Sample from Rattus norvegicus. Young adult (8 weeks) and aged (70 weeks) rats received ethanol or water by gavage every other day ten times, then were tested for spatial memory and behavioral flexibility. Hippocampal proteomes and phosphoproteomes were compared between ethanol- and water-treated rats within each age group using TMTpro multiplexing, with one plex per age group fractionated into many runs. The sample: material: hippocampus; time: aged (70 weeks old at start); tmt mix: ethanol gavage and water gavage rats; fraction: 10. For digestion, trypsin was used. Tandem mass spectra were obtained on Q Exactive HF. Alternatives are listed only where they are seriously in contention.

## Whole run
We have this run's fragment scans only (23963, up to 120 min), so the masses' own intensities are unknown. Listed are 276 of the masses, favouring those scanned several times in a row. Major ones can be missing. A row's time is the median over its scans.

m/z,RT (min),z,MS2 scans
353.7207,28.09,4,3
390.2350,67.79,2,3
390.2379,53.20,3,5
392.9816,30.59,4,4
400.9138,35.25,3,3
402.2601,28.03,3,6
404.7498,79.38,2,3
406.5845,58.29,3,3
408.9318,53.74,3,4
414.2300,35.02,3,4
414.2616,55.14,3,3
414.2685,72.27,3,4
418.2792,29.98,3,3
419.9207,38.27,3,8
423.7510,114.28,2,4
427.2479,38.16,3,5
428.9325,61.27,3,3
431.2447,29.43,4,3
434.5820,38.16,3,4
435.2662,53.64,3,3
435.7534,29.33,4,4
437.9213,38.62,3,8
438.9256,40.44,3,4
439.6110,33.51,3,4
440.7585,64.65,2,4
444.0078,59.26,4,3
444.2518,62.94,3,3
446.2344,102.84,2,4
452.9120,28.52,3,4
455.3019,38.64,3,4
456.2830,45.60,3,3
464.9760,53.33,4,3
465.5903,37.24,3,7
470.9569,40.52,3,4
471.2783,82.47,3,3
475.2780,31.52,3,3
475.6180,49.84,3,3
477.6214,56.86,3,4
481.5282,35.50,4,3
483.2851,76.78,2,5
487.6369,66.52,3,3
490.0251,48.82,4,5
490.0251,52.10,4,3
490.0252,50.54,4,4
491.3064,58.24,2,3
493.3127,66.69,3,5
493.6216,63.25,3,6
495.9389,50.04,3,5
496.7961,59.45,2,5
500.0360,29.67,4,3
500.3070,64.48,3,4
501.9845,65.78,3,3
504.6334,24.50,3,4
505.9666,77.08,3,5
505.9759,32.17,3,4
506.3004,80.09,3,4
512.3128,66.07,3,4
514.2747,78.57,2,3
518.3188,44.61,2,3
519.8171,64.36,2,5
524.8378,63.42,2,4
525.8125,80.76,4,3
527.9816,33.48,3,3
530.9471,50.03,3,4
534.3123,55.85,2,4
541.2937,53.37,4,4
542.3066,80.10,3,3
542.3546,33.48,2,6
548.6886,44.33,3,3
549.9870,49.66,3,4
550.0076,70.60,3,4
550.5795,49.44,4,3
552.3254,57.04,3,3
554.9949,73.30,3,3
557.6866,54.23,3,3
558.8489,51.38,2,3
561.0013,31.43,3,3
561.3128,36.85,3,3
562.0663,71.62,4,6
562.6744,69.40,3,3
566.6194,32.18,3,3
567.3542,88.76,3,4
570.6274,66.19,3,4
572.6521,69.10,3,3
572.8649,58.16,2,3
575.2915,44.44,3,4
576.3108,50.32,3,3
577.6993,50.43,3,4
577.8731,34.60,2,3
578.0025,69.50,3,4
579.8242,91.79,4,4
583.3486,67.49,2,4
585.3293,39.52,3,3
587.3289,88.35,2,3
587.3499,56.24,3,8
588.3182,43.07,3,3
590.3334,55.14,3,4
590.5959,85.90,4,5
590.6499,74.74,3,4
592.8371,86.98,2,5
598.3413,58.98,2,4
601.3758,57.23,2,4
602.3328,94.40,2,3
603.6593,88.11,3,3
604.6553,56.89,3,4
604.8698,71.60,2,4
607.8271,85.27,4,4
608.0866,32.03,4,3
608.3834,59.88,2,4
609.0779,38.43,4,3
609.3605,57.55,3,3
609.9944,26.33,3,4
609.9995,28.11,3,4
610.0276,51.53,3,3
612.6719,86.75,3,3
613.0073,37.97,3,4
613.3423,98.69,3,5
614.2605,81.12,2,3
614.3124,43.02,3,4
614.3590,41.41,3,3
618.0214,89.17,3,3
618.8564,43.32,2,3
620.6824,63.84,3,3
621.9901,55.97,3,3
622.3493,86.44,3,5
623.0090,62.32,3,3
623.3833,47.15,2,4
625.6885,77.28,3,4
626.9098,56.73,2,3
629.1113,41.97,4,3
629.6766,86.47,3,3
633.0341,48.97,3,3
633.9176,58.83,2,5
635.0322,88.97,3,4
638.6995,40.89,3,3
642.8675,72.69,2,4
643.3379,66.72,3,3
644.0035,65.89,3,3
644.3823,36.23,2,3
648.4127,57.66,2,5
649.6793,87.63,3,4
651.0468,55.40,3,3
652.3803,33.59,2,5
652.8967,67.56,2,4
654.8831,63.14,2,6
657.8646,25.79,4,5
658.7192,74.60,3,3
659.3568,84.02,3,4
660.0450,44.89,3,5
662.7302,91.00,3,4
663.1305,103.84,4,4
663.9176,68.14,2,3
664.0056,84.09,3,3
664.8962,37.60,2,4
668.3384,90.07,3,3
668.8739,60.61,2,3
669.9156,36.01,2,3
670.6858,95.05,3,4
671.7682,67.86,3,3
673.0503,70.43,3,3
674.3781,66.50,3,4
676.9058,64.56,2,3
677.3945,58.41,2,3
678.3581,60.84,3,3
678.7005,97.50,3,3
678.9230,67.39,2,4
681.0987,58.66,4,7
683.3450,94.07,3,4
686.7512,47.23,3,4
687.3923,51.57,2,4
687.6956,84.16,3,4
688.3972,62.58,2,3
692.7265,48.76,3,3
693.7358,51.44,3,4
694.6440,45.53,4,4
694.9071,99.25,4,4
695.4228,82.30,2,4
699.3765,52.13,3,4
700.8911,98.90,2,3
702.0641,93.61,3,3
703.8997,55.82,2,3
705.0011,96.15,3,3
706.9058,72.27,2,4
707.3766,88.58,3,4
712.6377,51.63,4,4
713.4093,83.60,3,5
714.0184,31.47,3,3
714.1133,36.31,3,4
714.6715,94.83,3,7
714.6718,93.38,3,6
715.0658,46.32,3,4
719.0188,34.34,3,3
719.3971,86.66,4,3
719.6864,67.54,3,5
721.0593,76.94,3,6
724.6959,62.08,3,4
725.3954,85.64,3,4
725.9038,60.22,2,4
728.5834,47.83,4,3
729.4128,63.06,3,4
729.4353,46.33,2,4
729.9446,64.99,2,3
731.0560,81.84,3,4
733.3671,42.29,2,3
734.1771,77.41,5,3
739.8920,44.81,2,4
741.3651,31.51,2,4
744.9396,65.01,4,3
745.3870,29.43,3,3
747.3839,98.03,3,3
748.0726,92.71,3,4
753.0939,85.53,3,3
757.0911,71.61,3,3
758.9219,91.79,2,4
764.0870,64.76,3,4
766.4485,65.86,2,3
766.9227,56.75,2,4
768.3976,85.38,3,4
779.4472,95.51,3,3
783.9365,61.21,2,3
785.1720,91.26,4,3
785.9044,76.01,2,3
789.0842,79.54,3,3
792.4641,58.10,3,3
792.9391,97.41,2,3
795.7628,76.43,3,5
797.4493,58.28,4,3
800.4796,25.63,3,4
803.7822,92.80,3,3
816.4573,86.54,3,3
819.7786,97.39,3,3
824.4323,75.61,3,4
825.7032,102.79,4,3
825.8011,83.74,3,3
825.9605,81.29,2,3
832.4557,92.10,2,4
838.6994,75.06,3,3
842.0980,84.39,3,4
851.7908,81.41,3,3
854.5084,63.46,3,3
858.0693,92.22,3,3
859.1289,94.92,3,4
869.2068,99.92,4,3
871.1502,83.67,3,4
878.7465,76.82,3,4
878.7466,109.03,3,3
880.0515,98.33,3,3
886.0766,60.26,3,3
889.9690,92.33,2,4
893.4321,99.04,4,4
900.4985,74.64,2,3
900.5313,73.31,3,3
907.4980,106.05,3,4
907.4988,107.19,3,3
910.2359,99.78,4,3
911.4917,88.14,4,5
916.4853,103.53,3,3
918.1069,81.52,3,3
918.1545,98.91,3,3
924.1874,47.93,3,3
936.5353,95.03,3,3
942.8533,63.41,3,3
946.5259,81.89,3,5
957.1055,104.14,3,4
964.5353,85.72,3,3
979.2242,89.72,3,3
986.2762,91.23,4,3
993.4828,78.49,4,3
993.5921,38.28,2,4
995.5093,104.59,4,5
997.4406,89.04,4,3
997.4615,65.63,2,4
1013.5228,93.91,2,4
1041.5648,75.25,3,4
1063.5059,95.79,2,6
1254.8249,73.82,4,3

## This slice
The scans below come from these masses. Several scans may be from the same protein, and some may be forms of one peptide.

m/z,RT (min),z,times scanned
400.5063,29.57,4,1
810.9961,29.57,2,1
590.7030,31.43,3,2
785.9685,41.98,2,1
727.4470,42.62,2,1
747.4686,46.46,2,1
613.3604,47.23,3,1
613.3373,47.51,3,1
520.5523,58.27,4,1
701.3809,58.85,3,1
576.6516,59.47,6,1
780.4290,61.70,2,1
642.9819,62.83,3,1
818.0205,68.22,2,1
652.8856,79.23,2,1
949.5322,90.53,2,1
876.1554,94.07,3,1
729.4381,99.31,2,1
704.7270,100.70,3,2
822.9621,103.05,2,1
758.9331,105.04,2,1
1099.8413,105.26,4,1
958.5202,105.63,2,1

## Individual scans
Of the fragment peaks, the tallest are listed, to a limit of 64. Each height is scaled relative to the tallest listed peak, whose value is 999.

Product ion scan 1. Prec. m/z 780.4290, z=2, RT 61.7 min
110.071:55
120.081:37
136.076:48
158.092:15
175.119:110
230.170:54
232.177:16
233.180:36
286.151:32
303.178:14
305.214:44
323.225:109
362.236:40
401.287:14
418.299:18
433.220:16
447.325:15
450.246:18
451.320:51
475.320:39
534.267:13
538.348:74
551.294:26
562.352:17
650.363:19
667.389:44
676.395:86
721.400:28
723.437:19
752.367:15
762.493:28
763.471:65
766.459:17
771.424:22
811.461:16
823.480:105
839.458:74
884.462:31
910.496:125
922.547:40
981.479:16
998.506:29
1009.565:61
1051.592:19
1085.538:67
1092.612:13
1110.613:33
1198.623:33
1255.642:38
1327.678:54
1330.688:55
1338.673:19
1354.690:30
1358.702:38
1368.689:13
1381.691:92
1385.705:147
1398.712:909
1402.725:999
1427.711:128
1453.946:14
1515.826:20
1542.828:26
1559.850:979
Call: (+304.21)-GLSNYAVTFQR
Confidence: 0.99
Peak annotations: 175.12 -> y_1 +R, 303.18 -> y_2 +Q, 450.25 -> y_3 +F, 551.29 -> y_4 +T, 650.36 -> y_5 +V, 721.40 -> y_6 +A, 884.46 -> y_7 +Y, 998.51 -> y_8 +N, 1085.54 -> y_9 +S, 1198.62 -> y_10 +L, 362.24 -> b_1 +(+304.21)-G, 475.32 -> b_2 +L, 562.35 -> b_3 +S, 676.40 -> b_4 +N, 839.46 -> b_5 +Y, 910.50 -> b_6 +A, 1009.57 -> b_7 +V, 1110.61 -> b_8 +T, 158.09 -> y_1-NH3, 286.15 -> y_2-NH3, 433.22 -> y_3-NH3, 534.27 -> y_4-NH3, 981.48 -> y_8-NH3, 447.33 -> a_2, 811.46 -> a_5, 771.42 -> precursor-H2O^2+, 1559.85 -> precursor, 120.08 -> imm. F, 136.08 -> imm. Y, 305.21 -> cleaved tag

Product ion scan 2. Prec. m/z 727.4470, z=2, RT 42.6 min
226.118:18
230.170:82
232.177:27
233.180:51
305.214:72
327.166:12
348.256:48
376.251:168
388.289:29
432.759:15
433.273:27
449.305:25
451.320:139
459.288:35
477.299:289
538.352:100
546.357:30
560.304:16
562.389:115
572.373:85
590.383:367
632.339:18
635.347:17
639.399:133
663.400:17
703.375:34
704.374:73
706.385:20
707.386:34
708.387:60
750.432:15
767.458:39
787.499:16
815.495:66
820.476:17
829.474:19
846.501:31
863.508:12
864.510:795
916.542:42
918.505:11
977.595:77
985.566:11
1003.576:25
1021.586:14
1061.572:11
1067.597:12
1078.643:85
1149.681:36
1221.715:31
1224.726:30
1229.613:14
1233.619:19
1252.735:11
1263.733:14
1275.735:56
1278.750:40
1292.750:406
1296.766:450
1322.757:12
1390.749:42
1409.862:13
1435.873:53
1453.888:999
Call: (+304.21)-ATLPQTSK(+304.21)
Confidence: 0.99
Peak annotations: 451.32 -> y_1 +K(+304.21), 538.35 -> y_2 +S, 639.40 -> y_3 +T, 767.46 -> y_4 +Q, 864.51 -> y_5 +P, 432.76 -> y_5^2+, 977.60 -> y_6 +L, 1078.64 -> y_7 +T, 376.25 -> b_1 +(+304.21)-A, 477.30 -> b_2 +T, 590.38 -> b_3 +L, 815.50 -> b_5 +PQ, 916.54 -> b_6 +T, 1003.58 -> b_7 +S, 750.43 -> y_4-NH3, 846.50 -> y_5-H2O, 459.29 -> b_2-H2O, 572.37 -> b_3-H2O, 985.57 -> b_7-H2O, 348.26 -> a_1, 449.31 -> a_2, 562.39 -> a_3, 787.50 -> a_5, 1453.89 -> precursor, 226.12 -> int. PQ, 327.17 -> int. PQT, 305.21 -> cleaved tag

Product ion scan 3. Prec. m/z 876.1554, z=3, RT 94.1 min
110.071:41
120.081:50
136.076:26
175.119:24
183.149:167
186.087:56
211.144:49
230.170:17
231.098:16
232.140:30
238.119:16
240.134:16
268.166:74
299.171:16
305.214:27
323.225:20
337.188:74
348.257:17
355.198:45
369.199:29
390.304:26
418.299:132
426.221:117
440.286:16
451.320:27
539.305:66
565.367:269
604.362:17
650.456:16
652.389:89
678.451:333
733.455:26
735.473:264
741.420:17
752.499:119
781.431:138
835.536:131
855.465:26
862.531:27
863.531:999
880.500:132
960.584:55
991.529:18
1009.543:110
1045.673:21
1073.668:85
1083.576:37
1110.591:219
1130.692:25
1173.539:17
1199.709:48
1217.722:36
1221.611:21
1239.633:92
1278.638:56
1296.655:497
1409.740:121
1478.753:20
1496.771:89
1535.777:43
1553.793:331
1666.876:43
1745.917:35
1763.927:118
Call: (+304.21)-LFLGQPIGSLGETEVELLGHGR
Confidence: 0.99
Peak annotations: 175.12 -> y_1 +R, 232.14 -> y_2 +G, 369.20 -> y_3 +H, 426.22 -> y_4 +G, 539.31 -> y_5 +L, 652.39 -> y_6 +L, 781.43 -> y_7 +E, 880.50 -> y_8 +V, 1009.54 -> y_9 +E, 1110.59 -> y_10 +T, 1239.63 -> y_11 +E, 1296.66 -> y_12 +G, 1409.74 -> y_13 +L, 1496.77 -> y_14 +S, 1553.79 -> y_15 +G, 1666.88 -> y_16 +I, 1763.93 -> y_17 +P, 418.30 -> b_1 +(+304.21)-L, 565.37 -> b_2 +F, 678.45 -> b_3 +L, 735.47 -> b_4 +G, 863.53 -> b_5 +Q, 960.58 -> b_6 +P, 1073.67 -> b_7 +I, 1130.69 -> b_8 +G, 1217.72 -> b_9 +S, 991.53 -> y_9-H2O, 1278.64 -> y_12-H2O, 1478.75 -> y_14-H2O, 1535.78 -> y_15-H2O, 1745.92 -> y_17-H2O, 1199.71 -> b_9-H2O, 390.30 -> a_1, 650.46 -> a_3, 835.54 -> a_5, 1045.67 -> a_7, 183.15 -> int. PI-CO, 186.09 -> int. GQ, 211.14 -> int. PI, 231.10 -> int. ET, 268.17 -> int. PIG, 299.17 -> int. LGQ, 355.20 -> int. PIGS, 110.07 -> imm. H, 120.08 -> imm. F, 305.21 -> cleaved tag

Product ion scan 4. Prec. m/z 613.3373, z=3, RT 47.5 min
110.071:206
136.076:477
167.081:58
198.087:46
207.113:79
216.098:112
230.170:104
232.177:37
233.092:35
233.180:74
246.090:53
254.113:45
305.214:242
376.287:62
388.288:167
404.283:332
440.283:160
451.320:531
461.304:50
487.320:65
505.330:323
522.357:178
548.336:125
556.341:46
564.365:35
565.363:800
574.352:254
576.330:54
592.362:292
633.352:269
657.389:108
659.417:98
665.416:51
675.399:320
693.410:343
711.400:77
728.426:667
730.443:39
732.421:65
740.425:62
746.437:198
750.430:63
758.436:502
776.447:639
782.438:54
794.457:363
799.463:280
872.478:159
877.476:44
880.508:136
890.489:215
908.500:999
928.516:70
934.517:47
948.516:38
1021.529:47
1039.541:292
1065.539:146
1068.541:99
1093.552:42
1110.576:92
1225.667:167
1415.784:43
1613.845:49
Call: (+304.21)-VTSTTNMAYNK(+304.21)
Confidence: 0.99
Peak annotations: 451.32 -> y_1 +K(+304.21), 565.36 -> y_2 +N, 728.43 -> y_3 +Y, 799.46 -> y_4 +A, 404.28 -> b_1 +(+304.21)-V, 505.33 -> b_2 +T, 592.36 -> b_3 +S, 693.41 -> b_4 +T, 794.46 -> b_5 +T, 908.50 -> b_6 +N, 1039.54 -> b_7 +M, 1110.58 -> b_8 +A, 548.34 -> y_2-NH3, 711.40 -> y_3-NH3, 782.44 -> y_4-NH3, 487.32 -> b_2-H2O, 574.35 -> b_3-H2O, 675.40 -> b_4-H2O, 776.45 -> b_5-H2O, 890.49 -> b_6-H2O, 1021.53 -> b_7-H2O, 1093.55 -> b_8-NH3, 376.29 -> a_1, 564.37 -> a_3, 665.42 -> a_4, 880.51 -> a_6, 198.09 -> int. TN-H2O, 216.10 -> int. TN, 246.09 -> int. NM, 136.08 -> imm. Y, 305.21 -> cleaved tag

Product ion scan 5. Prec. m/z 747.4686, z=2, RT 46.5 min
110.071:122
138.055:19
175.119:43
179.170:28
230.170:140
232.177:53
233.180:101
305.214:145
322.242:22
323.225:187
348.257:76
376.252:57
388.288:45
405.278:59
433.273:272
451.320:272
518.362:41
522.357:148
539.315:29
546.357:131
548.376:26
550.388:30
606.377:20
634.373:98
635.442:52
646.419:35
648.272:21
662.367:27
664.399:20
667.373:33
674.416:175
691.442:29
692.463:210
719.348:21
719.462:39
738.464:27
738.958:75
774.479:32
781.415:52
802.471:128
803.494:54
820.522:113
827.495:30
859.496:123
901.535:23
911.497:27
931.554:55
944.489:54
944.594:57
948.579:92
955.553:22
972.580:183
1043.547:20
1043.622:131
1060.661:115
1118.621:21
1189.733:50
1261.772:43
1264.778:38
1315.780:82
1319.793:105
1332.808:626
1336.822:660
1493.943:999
Call: (+304.21)-QLQQGLAK(+304.21)
Confidence: 0.99
Peak annotations: 451.32 -> y_1 +K(+304.21), 522.36 -> y_2 +A, 635.44 -> y_3 +L, 692.46 -> y_4 +G, 820.52 -> y_5 +Q, 948.58 -> y_6 +Q, 433.27 -> b_1 +(+304.21)-Q, 546.36 -> b_2 +L, 674.42 -> b_3 +Q, 802.47 -> b_4 +Q, 859.50 -> b_5 +G, 972.58 -> b_6 +L, 1043.62 -> b_7 +A, 803.49 -> y_5-NH3, 931.55 -> y_6-NH3, 955.55 -> b_6-NH3, 405.28 -> a_1, 518.36 -> a_2, 646.42 -> a_3, 774.48 -> a_4, 738.46 -> precursor-H2O^2+, 738.96 -> precursor-NH3^2+, 305.21 -> cleaved tag

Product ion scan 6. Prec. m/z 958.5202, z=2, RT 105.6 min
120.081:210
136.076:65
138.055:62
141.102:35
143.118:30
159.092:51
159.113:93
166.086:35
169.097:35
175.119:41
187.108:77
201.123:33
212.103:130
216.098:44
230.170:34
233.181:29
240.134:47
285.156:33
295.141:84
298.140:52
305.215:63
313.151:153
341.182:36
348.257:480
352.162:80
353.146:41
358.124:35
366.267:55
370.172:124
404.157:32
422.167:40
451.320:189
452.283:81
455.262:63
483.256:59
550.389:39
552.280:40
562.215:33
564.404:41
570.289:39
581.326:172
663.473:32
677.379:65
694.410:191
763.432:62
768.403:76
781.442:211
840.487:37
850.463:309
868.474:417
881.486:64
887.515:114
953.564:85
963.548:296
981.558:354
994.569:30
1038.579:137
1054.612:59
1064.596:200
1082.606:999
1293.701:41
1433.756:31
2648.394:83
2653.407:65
Call: (+304.21)-FELSSITPNTGISVF
Confidence: 0.99
Peak annotations: 166.09 -> y_1 +F, 452.28 -> b_1 +(+304.21)-F, 581.33 -> b_2 +E, 694.41 -> b_3 +L, 781.44 -> b_4 +S, 868.47 -> b_5 +S, 981.56 -> b_6 +I, 1082.61 -> b_7 +T, 1293.70 -> b_9 +PN, 763.43 -> b_4-H2O, 850.46 -> b_5-H2O, 963.55 -> b_6-H2O, 1064.60 -> b_7-H2O, 1433.76 -> b_11-H2O, 953.56 -> a_6, 1054.61 -> a_7, 159.11 -> int. SV-CO, 169.10 -> int. SV-H2O, 187.11 -> int. SV, 201.12 -> int. LS, 212.10 -> int. PN, 216.10 -> int. NT, 295.14 -> int. TPN-H2O, 313.15 -> int. TPN, 370.17 -> int. PNTG, 483.26 -> int. PNTGI, 570.29 -> int. PNTGIS, 120.08 -> imm. F, 305.22 -> cleaved tag

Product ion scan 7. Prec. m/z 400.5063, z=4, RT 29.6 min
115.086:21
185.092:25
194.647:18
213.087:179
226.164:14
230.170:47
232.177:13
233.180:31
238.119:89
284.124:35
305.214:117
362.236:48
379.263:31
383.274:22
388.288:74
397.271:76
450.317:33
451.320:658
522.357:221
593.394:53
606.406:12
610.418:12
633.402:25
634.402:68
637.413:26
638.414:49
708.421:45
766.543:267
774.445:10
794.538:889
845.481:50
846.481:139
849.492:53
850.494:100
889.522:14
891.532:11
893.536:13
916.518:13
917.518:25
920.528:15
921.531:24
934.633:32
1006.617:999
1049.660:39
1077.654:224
Call: (+304.21)-GK(+304.21)PDAAK(+304.21)
Confidence: 0.99
Peak annotations: 451.32 -> y_1 +K(+304.21), 226.16 -> y_1^2+, 522.36 -> y_2 +A, 593.39 -> y_3 +A, 708.42 -> y_4 +D, 362.24 -> b_1 +(+304.21)-G, 794.54 -> b_2 +K(+304.21), 1006.62 -> b_4 +PD, 1077.65 -> b_5 +A, 766.54 -> a_2, 1049.66 -> a_5, 185.09 -> int. PD-CO, 213.09 -> int. PD, 284.12 -> int. PDA, 305.21 -> cleaved tag

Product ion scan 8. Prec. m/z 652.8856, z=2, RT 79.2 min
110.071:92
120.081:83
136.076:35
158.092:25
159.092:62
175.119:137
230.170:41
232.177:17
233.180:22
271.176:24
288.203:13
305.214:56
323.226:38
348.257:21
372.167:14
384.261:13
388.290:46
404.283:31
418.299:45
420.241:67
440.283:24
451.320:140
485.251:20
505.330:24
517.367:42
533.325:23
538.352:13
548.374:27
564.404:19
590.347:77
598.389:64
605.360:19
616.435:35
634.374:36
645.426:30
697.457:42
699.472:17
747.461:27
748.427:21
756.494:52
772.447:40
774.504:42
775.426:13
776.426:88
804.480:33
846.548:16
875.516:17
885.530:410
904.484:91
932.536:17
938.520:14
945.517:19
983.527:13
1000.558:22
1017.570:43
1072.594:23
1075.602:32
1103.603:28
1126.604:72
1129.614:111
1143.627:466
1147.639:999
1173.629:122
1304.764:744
Call: (+304.21)-DIGWQLLR
Confidence: 0.99
Peak annotations: 175.12 -> y_1 +R, 288.20 -> y_2 +L, 772.45 -> y_6, 885.53 -> y_7 +I, 420.24 -> b_1 +(+304.21)-D, 533.33 -> b_2 +I, 590.35 -> b_3 +G, 776.43 -> b_4 +W, 904.48 -> b_5 +Q, 1017.57 -> b_6 +L, 158.09 -> y_1-NH3, 271.18 -> y_2-NH3, 384.26 -> y_3-NH3, 505.33 -> a_2, 748.43 -> a_4, 1304.76 -> precursor, 372.17 -> int. GWQ, 485.25 -> int. IGWQ, 159.09 -> imm. W, 305.21 -> cleaved tag

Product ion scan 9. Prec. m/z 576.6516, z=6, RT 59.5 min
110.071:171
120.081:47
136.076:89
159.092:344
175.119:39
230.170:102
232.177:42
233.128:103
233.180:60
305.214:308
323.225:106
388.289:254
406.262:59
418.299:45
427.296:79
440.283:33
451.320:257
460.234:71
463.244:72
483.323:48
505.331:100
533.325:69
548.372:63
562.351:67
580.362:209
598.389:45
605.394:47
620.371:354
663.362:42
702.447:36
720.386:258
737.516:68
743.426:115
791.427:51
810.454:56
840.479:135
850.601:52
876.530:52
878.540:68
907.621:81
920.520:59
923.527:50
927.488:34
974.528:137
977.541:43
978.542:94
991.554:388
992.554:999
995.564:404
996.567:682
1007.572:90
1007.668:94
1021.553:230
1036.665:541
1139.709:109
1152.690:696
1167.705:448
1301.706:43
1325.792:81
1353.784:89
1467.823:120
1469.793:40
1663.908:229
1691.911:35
Call: (+304.21)-K(+304.21)LGEMWNNTAADDK(+304.21)QPYEK(+304.21)
Confidence: 0.99
Peak annotations: 451.32 -> y_1 +K(+304.21), 580.36 -> y_2 +E, 743.43 -> y_3 +Y, 840.48 -> y_4 +P, 663.36 -> y_12^3+, 737.52 -> b_1 +(+304.21)-K(+304.21), 850.60 -> b_2 +L, 907.62 -> b_3 +G, 1036.67 -> b_4 +E, 1167.71 -> b_5 +M, 1353.78 -> b_6 +W, 1467.82 -> b_7 +N, 562.35 -> y_2-H2O, 1139.71 -> a_5, 1325.79 -> a_6, 791.43 -> int. DDK(+304.21)Q, 136.08 -> imm. Y, 159.09 -> imm. W, 305.21 -> cleaved tag

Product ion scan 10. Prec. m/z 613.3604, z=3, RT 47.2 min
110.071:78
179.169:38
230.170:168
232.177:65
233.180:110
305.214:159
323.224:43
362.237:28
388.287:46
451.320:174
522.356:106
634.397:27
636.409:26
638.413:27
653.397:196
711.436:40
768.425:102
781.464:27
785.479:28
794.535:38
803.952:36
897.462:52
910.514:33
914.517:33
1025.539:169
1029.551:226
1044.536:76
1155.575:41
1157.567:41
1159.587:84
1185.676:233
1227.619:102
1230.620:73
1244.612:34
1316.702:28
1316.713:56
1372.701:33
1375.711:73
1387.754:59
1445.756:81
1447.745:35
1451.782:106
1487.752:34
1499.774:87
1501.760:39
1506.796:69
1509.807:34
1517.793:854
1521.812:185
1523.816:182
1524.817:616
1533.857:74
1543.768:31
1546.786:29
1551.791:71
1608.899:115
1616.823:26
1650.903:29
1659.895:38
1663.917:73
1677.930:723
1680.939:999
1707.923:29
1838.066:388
Call: (+304.21)-GK(+304.21)FEDMAK(+304.21)
Confidence: 0.90
Peak annotations: 451.32 -> y_1 +K(+304.21), 522.36 -> y_2 +A, 653.40 -> y_3 +M, 768.43 -> y_4 +D, 897.46 -> y_5 +E, 1044.54 -> y_6 +F, 362.24 -> b_1 +(+304.21)-G, 794.54 -> b_2 +K(+304.21), 1185.68 -> b_5 +FED, 1316.71 -> b_6 +M, 1387.75 -> b_7 +A, 1838.07 -> precursor, 305.21 -> cleaved tag

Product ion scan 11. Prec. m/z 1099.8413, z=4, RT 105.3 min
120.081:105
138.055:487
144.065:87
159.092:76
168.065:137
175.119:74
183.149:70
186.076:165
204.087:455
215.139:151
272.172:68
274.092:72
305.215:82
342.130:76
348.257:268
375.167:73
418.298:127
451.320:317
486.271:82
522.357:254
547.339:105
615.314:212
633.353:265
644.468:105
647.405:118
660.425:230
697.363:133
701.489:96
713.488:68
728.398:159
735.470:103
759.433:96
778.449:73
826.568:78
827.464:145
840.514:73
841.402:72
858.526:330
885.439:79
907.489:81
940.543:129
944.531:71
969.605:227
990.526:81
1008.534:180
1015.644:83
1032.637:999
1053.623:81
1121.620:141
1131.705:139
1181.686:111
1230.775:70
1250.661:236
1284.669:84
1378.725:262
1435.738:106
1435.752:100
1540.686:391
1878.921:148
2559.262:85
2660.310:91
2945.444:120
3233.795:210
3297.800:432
Call: (+304.21)-QTIMETLEQGPM(+15.99)QASPNYVPIFQEIVVPSLNVAK(+304.21)
Confidence: 0.90
Peak annotations: 451.32 -> y_1 +K(+304.21), 522.36 -> y_2 +A, 735.47 -> y_4 +NV, 1032.64 -> y_7 +PSL, 1131.71 -> y_8 +V, 1230.78 -> y_9 +V, 647.41 -> b_3 +(+304.21)-QTI, 778.45 -> b_4 +M, 907.49 -> b_5 +E, 1008.53 -> b_6 +T, 1121.62 -> b_7 +L, 1250.66 -> b_8 +E, 1378.73 -> b_9 +Q, 1435.74 -> b_10 +G, 1878.92 -> b_14, 990.53 -> b_6-H2O, 375.17 -> int. PNY, 486.27 -> int. PIFQ, 615.31 -> int. PIFQE, 728.40 -> int. PIFQEI, 120.08 -> imm. F, 305.22 -> cleaved tag

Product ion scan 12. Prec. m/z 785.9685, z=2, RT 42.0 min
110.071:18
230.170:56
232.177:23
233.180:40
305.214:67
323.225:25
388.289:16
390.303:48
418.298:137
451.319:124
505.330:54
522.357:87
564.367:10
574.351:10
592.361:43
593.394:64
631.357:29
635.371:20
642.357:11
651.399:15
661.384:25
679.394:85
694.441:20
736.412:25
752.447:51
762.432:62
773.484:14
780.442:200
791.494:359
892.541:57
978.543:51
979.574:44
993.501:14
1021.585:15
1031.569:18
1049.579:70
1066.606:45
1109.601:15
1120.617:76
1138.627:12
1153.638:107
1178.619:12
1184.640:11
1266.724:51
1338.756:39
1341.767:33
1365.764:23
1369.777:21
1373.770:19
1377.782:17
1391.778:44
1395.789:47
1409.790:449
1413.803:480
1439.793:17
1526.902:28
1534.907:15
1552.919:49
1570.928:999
Call: (+304.21)-LSSSTPTAAK(+304.21)
Confidence: 0.99
Peak annotations: 451.32 -> y_1 +K(+304.21), 522.36 -> y_2 +A, 593.39 -> y_3 +A, 694.44 -> y_4 +T, 791.49 -> y_5 +P, 892.54 -> y_6 +T, 979.57 -> y_7 +S, 1066.61 -> y_8 +S, 1153.64 -> y_9 +S, 418.30 -> b_1 +(+304.21)-L, 505.33 -> b_2 +S, 592.36 -> b_3 +S, 679.39 -> b_4 +S, 780.44 -> b_5 +T, 978.54 -> b_7 +PT, 1049.58 -> b_8 +A, 1120.62 -> b_9 +A, 773.48 -> y_5-H2O, 574.35 -> b_3-H2O, 661.38 -> b_4-H2O, 762.43 -> b_5-H2O, 1031.57 -> b_8-H2O, 390.30 -> a_1, 564.37 -> a_3, 651.40 -> a_4, 752.45 -> a_5, 1021.59 -> a_8, 1570.93 -> precursor, 305.21 -> cleaved tag

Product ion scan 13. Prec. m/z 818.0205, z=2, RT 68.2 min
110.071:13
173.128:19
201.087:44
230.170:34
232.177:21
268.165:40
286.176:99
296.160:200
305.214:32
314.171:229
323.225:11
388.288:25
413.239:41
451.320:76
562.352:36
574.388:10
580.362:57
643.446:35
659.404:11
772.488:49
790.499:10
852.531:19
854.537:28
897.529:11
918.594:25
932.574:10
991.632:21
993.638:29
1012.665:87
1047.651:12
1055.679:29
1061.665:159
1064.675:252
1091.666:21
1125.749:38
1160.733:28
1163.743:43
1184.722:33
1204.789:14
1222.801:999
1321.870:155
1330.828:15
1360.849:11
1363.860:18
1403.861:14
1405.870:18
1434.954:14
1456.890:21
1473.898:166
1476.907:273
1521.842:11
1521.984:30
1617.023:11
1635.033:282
Call: (+42.01)-ASIVPLK(+304.21)EK(+304.21)
Confidence: 0.99
Peak annotations: 451.32 -> y_1 +K(+304.21), 580.36 -> y_2 +E, 1012.67 -> y_3 +K(+304.21), 1125.75 -> y_4 +L, 1222.80 -> y_5 +P, 1321.87 -> y_6 +V, 1434.95 -> y_7 +I, 1521.98 -> y_8 +S, 201.09 -> b_2 +(+42.01)-AS, 314.17 -> b_3 +I, 413.24 -> b_4 +V, 1055.68 -> b_7 +PLK(+304.21), 1184.72 -> b_8 +E, 562.35 -> y_2-H2O, 1204.79 -> y_5-H2O, 296.16 -> b_3-H2O, 286.18 -> a_3, 1635.03 -> precursor, 643.45 -> int. PLK(+304.21), 772.49 -> int. PLK(+304.21)E, 305.21 -> cleaved tag

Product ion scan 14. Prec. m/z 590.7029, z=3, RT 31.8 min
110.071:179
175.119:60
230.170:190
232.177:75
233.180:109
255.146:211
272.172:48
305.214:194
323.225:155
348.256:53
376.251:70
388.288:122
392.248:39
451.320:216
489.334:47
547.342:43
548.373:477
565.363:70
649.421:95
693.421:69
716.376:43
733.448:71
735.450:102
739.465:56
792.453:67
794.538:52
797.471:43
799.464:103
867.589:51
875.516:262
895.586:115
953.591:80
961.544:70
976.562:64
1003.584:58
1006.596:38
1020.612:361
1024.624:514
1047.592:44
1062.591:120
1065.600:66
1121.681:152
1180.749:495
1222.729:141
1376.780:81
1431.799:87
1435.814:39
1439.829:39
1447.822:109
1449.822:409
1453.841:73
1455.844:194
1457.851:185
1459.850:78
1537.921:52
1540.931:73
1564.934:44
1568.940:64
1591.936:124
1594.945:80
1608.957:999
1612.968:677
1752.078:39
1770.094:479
Call: (+304.21)-GK(+304.21)TPETPK(+304.21)
Confidence: 0.99
Peak annotations: 451.32 -> y_1 +K(+304.21), 548.37 -> y_2 +P, 649.42 -> y_3 +T, 875.52 -> y_5 +PE, 976.56 -> y_6 +T, 794.54 -> b_2 +(+304.21)-GK(+304.21), 895.59 -> b_3 +T, 1121.68 -> b_5 +PE, 1222.73 -> b_6 +T, 867.59 -> a_3, 1770.09 -> precursor, 305.21 -> cleaved tag

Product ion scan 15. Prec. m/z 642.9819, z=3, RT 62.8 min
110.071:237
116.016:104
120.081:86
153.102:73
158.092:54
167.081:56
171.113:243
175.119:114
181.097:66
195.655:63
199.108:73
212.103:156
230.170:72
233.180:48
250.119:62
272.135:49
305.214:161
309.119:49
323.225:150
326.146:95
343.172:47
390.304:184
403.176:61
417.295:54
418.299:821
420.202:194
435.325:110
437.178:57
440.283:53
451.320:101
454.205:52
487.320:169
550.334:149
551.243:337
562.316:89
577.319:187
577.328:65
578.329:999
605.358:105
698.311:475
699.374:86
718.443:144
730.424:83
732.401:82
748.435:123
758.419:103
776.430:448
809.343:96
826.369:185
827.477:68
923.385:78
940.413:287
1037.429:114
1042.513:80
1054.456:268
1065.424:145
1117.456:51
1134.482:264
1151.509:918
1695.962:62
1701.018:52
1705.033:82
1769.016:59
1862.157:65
Call: (+304.21)-IC(+57.02)PTPNNQFMMGGR
Confidence: 0.99
Peak annotations: 175.12 -> y_1 +R, 420.20 -> y_4 +MGG, 551.24 -> y_5 +M, 698.31 -> y_6 +F, 826.37 -> y_7 +Q, 940.41 -> y_8 +N, 1054.46 -> y_9 +N, 1151.51 -> y_10 +P, 418.30 -> b_1 +(+304.21)-I, 578.33 -> b_2 +C(+57.02), 776.43 -> b_4 +PT, 158.09 -> y_1-NH3, 272.14 -> y_3-NH3, 403.18 -> y_4-NH3, 809.34 -> y_7-NH3, 923.39 -> y_8-NH3, 1037.43 -> y_9-NH3, 1134.48 -> y_10-NH3, 758.42 -> b_4-H2O, 390.30 -> a_1, 550.33 -> a_2, 748.44 -> a_4, 171.11 -> int. PT-CO, 181.10 -> int. PT-H2O, 199.11 -> int. PT, 212.10 -> int. PN, 326.15 -> int. PNN, 454.21 -> int. PNNQ, 120.08 -> imm. F, 305.21 -> cleaved tag

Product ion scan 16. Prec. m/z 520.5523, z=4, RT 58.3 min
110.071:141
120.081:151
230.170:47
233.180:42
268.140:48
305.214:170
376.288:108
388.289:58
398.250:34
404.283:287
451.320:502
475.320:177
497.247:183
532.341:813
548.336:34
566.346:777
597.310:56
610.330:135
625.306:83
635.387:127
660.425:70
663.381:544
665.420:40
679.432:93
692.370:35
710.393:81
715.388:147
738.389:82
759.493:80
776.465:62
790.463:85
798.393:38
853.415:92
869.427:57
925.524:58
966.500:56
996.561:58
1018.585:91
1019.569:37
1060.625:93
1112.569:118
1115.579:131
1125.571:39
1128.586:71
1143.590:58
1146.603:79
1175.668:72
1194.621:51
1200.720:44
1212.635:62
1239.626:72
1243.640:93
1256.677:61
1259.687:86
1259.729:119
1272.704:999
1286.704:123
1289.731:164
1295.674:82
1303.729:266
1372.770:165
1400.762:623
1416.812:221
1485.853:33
Call: (+304.21)-VAGMLQRPDQLDK(+304.21)
Confidence: 0.99
Peak annotations: 451.32 -> y_1 +K(+304.21), 566.35 -> y_2 +D, 679.43 -> y_3 +L, 1019.57 -> y_6 +PDQ, 1175.67 -> y_7 +R, 1303.73 -> y_8 +Q, 1416.81 -> y_9 +L, 404.28 -> b_1 +(+304.21)-V, 475.32 -> b_2 +A, 532.34 -> b_3 +G, 663.38 -> b_4 +M, 776.47 -> b_5 +L, 1060.63 -> b_7 +QR, 1272.70 -> b_9 +PD, 1400.76 -> b_10 +Q, 548.34 -> y_2-H2O, 790.46 -> y_4-NH3, 1286.70 -> y_8-NH3, 692.37 -> b_10-NH3^2+, 376.29 -> a_1, 635.39 -> a_4, 1372.77 -> a_10, 398.25 -> int. LQR, 497.25 -> int. QRPD, 305.21 -> cleaved tag

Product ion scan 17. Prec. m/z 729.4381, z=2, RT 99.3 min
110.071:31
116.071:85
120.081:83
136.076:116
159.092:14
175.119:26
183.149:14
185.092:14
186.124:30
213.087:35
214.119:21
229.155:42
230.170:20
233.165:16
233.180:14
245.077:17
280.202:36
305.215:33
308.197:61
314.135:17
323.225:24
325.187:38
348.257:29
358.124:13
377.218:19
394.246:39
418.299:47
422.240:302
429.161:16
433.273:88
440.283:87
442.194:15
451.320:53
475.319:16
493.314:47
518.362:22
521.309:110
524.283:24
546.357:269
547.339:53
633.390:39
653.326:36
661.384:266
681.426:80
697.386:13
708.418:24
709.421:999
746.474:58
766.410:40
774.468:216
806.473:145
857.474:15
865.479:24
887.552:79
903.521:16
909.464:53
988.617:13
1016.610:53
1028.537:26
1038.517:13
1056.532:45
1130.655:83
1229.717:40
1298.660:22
Call: (+304.21)-QIYPPINVLP
Confidence: 0.99
Peak annotations: 116.07 -> y_1 +P, 229.16 -> y_2 +L, 433.27 -> b_1 +(+304.21)-Q, 546.36 -> b_2 +I, 709.42 -> b_3 +Y, 806.47 -> b_4 +P, 903.52 -> b_5 +P, 1016.61 -> b_6 +I, 1130.66 -> b_7 +N, 1229.72 -> b_8 +V, 518.36 -> a_2, 681.43 -> a_3, 988.62 -> a_6, 186.12 -> int. NV-CO, 214.12 -> int. NV, 308.20 -> int. PPI, 325.19 -> int. PIN, 422.24 -> int. PPIN, 440.28 -> int. INVL, 521.31 -> int. PPINV, 136.08 -> imm. Y, 305.22 -> cleaved tag

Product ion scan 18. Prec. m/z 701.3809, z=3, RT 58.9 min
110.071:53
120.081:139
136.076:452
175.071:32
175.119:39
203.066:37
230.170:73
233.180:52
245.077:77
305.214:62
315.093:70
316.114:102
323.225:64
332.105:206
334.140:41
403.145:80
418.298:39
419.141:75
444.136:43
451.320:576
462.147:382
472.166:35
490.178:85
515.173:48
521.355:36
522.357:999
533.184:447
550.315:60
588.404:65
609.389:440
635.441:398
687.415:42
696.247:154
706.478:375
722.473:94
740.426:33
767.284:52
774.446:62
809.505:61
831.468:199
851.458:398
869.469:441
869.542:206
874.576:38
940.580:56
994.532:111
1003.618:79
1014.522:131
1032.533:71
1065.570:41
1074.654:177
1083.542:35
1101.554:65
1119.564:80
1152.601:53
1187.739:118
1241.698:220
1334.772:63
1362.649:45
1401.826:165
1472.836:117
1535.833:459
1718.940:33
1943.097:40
Call: (+304.21)-SASAFTYSSSSISAK(+304.21)
Confidence: 0.99
Peak annotations: 451.32 -> y_1 +K(+304.21), 522.36 -> y_2 +A, 609.39 -> y_3 +S, 722.47 -> y_4 +I, 809.51 -> y_5 +S, 550.32 -> b_3 +(+304.21)-SAS, 869.47 -> b_6 +AFT, 1032.53 -> b_7 +Y, 1119.56 -> b_8 +S, 851.46 -> b_6-H2O, 1014.52 -> b_7-H2O, 1101.55 -> b_8-H2O, 1362.65 -> b_11-H2O, 175.07 -> int. SS, 120.08 -> imm. F, 136.08 -> imm. Y, 305.21 -> cleaved tag

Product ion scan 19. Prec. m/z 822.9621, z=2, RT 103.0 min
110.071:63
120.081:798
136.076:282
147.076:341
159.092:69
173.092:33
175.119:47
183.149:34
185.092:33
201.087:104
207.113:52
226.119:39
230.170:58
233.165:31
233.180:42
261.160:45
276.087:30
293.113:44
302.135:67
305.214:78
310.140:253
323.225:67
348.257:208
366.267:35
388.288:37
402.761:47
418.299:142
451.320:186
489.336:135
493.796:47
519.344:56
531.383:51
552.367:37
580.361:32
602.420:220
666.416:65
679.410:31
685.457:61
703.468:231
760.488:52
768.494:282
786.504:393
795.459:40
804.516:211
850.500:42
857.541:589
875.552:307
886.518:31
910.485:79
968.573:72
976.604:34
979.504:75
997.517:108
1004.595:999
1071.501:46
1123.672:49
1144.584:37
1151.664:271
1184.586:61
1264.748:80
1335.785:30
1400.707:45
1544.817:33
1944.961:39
Call: (+304.21)-LALTTAEFLAYQ
Confidence: 0.99
Peak annotations: 147.08 -> y_1 +Q, 310.14 -> y_2 +Y, 418.30 -> b_1 +(+304.21)-L, 489.34 -> b_2 +A, 602.42 -> b_3 +L, 703.47 -> b_4 +T, 804.52 -> b_5 +T, 875.55 -> b_6 +A, 1004.60 -> b_7 +E, 1151.66 -> b_8 +F, 1264.75 -> b_9 +L, 1335.79 -> b_10 +A, 293.11 -> y_2-NH3, 685.46 -> b_4-H2O, 786.50 -> b_5-H2O, 857.54 -> b_6-H2O, 976.60 -> a_7, 1123.67 -> a_8, 173.09 -> int. TA, 201.09 -> int. AE, 233.17 -> int. FL-CO, 261.16 -> int. FL, 302.14 -> int. TAE, 120.08 -> imm. F, 136.08 -> imm. Y, 305.21 -> cleaved tag

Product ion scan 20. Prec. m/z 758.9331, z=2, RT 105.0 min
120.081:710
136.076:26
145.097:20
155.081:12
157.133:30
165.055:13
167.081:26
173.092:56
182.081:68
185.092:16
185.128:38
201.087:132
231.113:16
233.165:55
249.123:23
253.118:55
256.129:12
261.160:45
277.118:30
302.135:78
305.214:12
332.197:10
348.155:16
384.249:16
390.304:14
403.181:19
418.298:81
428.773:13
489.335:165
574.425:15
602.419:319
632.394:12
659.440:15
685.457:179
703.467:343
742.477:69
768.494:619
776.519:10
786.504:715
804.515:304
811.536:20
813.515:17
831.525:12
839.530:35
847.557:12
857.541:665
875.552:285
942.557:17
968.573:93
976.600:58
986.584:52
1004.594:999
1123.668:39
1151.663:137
Relative to scan 19, the neutral mass is about 128.06 Da lighter. The peaks in common include scan 19's b_1, b_2, b_3, b_4, b_5, b_6, b_7 and b_8. Shifted by that mass: scan 19's y_2 to 182.08 (y_1 here).
Call: (+304.21)-LALTTAEFLAY
Confidence: 0.99
Peak annotations: 182.08 -> y_1 +Y, 253.12 -> y_2 +A, 418.30 -> b_1 +(+304.21)-L, 489.34 -> b_2 +A, 602.42 -> b_3 +L, 703.47 -> b_4 +T, 804.52 -> b_5 +T, 875.55 -> b_6 +A, 1004.59 -> b_7 +E, 1151.66 -> b_8 +F, 685.46 -> b_4-H2O, 786.50 -> b_5-H2O, 857.54 -> b_6-H2O, 986.58 -> b_7-H2O, 390.30 -> a_1, 574.43 -> a_3, 776.52 -> a_5, 847.56 -> a_6, 976.60 -> a_7, 1123.67 -> a_8, 145.10 -> int. TA-CO, 155.08 -> int. TA-H2O, 157.13 -> int. AL-CO, 173.09 -> int. TA, 185.13 -> int. AL, 201.09 -> int. AE, 233.17 -> int. FL-CO, 249.12 -> int. EF-CO, 261.16 -> int. FL, 277.12 -> int. EF, 302.14 -> int. TAE, 332.20 -> int. FLA, 348.16 -> int. AEF, 403.18 -> int. TTAE, 120.08 -> imm. F, 136.08 -> imm. Y, 305.21 -> cleaved tag

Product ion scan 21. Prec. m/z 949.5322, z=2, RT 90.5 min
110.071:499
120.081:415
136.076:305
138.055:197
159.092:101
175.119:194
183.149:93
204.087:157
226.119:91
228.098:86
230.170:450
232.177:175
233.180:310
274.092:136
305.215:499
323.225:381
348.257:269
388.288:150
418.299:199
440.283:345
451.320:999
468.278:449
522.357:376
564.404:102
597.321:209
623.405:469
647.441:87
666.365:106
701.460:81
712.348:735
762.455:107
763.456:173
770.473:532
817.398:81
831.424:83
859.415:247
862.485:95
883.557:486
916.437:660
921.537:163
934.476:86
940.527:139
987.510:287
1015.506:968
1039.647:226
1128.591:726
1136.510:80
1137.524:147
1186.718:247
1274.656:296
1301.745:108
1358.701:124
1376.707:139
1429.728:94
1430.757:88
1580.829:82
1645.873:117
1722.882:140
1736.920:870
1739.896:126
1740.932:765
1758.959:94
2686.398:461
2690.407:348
Call: (+304.21)-YEDFGVLFTAK(+304.21)
Confidence: 0.99
Peak annotations: 451.32 -> y_1 +K(+304.21), 522.36 -> y_2 +A, 623.41 -> y_3 +T, 770.47 -> y_4 +F, 883.56 -> y_5 +L, 1039.65 -> y_7 +GV, 1186.72 -> y_8 +F, 1301.75 -> y_9 +D, 468.28 -> b_1 +(+304.21)-Y, 597.32 -> b_2 +E, 712.35 -> b_3 +D, 859.42 -> b_4 +F, 916.44 -> b_5 +G, 1015.51 -> b_6 +V, 1128.59 -> b_7 +L, 1376.71 -> b_9 +FT, 1358.70 -> b_9-H2O, 1429.73 -> b_10-H2O, 440.28 -> a_1, 831.42 -> a_4, 987.51 -> a_6, 940.53 -> precursor-H2O^2+, 120.08 -> imm. F, 136.08 -> imm. Y, 305.22 -> cleaved tag

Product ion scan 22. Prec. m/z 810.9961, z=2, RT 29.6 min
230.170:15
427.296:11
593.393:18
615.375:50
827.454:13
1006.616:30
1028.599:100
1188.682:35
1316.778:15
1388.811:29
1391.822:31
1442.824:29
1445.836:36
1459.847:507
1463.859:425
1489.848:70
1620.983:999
Call: (+304.21)-GK(+304.21)PDAAK(+304.21) plus a sodium ion in place of a proton (+21.982 Da), site not determined
Confidence: 0.40
Peak annotations: 593.39 -> y_3 +AAK(+304.21), 827.45 -> y_5 +PD(+21.98), 1028.60 -> b_4, 1620.98 -> precursor

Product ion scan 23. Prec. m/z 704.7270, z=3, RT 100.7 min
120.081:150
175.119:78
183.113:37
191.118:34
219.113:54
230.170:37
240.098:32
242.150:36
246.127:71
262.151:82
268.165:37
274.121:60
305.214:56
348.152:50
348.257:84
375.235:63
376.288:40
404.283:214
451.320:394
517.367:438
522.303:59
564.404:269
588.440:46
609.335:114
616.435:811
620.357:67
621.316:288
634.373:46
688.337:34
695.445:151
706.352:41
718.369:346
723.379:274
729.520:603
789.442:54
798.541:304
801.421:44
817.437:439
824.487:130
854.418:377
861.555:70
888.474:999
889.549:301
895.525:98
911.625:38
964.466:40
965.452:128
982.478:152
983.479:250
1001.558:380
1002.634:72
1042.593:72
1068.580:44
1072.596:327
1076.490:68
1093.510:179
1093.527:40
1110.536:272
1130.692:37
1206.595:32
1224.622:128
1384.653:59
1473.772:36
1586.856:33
Call: (+304.21)-VLVLC(+57.02)LQQMNSFLSR
Confidence: 0.99
Peak annotations: 175.12 -> y_1 +R, 262.15 -> y_2 +S, 375.24 -> y_3 +L, 522.30 -> y_4 +F, 609.34 -> y_5 +S, 723.38 -> y_6 +N, 854.42 -> y_7 +M, 982.48 -> y_8 +Q, 1110.54 -> y_9 +Q, 404.28 -> b_1 +(+304.21)-V, 517.37 -> b_2 +L, 616.44 -> b_3 +V, 729.52 -> b_4 +L, 889.55 -> b_5 +C(+57.02), 1002.63 -> b_6 +L, 1130.69 -> b_7 +Q, 706.35 -> y_6-NH3, 964.47 -> y_8-H2O, 965.45 -> y_8-NH3, 1093.51 -> y_9-NH3, 1206.60 -> y_10-NH3, 376.29 -> a_1, 588.44 -> a_3, 861.56 -> a_5, 242.15 -> int. LQ, 246.13 -> int. LC(+57.02)-CO, 274.12 -> int. LC(+57.02), 120.08 -> imm. F, 305.21 -> cleaved tag

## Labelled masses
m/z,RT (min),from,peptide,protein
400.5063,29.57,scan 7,(+304.21)-GK(+304.21)PDAAK(+304.21),Hmgb1
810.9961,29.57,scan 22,"(+304.21)-GK(+304.21)PDAAK(+304.21), carrying a sodium ion in place of a proton (+21.982 Da) at an undetermined site (only a guess)","Hmgb1, if the peptide is right"
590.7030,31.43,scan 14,(+304.21)-GK(+304.21)TPETPK(+304.21),Prr36
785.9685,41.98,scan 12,(+304.21)-LSSSTPTAAK(+304.21),Usp31
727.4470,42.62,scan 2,(+304.21)-ATLPQTSK(+304.21),Prr36
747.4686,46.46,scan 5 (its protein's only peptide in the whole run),(+304.21)-QLQQGLAK(+304.21),Trrap (rests on one peptide)
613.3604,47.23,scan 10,(+304.21)-GK(+304.21)FEDMAK(+304.21),Hmgb1
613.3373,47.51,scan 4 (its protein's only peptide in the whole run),(+304.21)-VTSTTNMAYNK(+304.21),Pdlim5 (rests on one peptide)
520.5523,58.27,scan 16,(+304.21)-VAGMLQRPDQLDK(+304.21),Exoc3
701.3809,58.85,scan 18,(+304.21)-SASAFTYSSSSISAK(+304.21),Usp31
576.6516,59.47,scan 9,(+304.21)-K(+304.21)LGEMWNNTAADDK(+304.21)QPYEK(+304.21),Hmgb1
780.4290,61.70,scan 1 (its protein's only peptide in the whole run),(+304.21)-GLSNYAVTFQR,Robo2 (rests on one peptide)
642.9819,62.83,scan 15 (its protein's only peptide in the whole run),(+304.21)-IC(+57.02)PTPNNQFMMGGR,Rasa1 (rests on one peptide)
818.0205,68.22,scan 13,(+42.01)-ASIVPLK(+304.21)EK(+304.21),Atp5mf
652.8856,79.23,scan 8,(+304.21)-DIGWQLLR,Atp6v1b2
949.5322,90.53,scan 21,(+304.21)-YEDFGVLFTAK(+304.21),Fuca2
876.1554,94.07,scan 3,(+304.21)-LFLGQPIGSLGETEVELLGHGR,Fuca2
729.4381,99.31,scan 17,(+304.21)-QIYPPINVLP,Atp6v1b2
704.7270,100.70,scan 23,(+304.21)-VLVLC(+57.02)LQQMNSFLSR,Exoc3
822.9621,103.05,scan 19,(+304.21)-LALTTAEFLAYQ,Atp6v1b2
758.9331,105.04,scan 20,(+304.21)-LALTTAEFLAY,Atp6v1b2
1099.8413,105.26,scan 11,(+304.21)-QTIMETLEQGPM(+15.99)QASPNYVPIFQEIVVPSLNVAK(+304.21),Exoc3
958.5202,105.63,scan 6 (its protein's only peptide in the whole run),(+304.21)-FELSSITPNTGISVF,Tigar (rests on one peptide)

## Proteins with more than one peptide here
- Scans 2 and 14: 2 peptides of Proline rich 36 (Prr36, D3ZUH5). These scans cover residues 68-75 and 153-160 of its 1079 residues.
- Scans 3 and 21: 2 peptides of Plasma alpha-L-fucosidase (Fuca2, Q6AYS4). These scans cover residues 92-102 and 400-421 of its 459 residues.
- Scans 7, 9 and 10: 3 peptides of High mobility group protein B1 (Hmgb1, P63159). These scans cover residues 58-65, 128-146 and 166-172 of its 215 residues. Scan 22 may belong here too.
- Scans 8, 17, 19 and 20: 4 peptides of V-type proton ATPase subunit B, brain isoform (Atp6v1b2, P62815). These scans cover residues 277-288, 387-396 and 478-485 of its 511 residues.
- Scans 11, 16 and 23: 3 peptides of Exocyst complex component 3 (Exoc3, Q62825). These scans cover residues 26-38, 460-474 and 719-752 of its 755 residues.
- Scans 12 and 18: 2 peptides of ubiquitinyl hydrolase 1 (Usp31, D3ZU27). These scans cover residues 428-437 and 1112-1126 of its 1349 residues.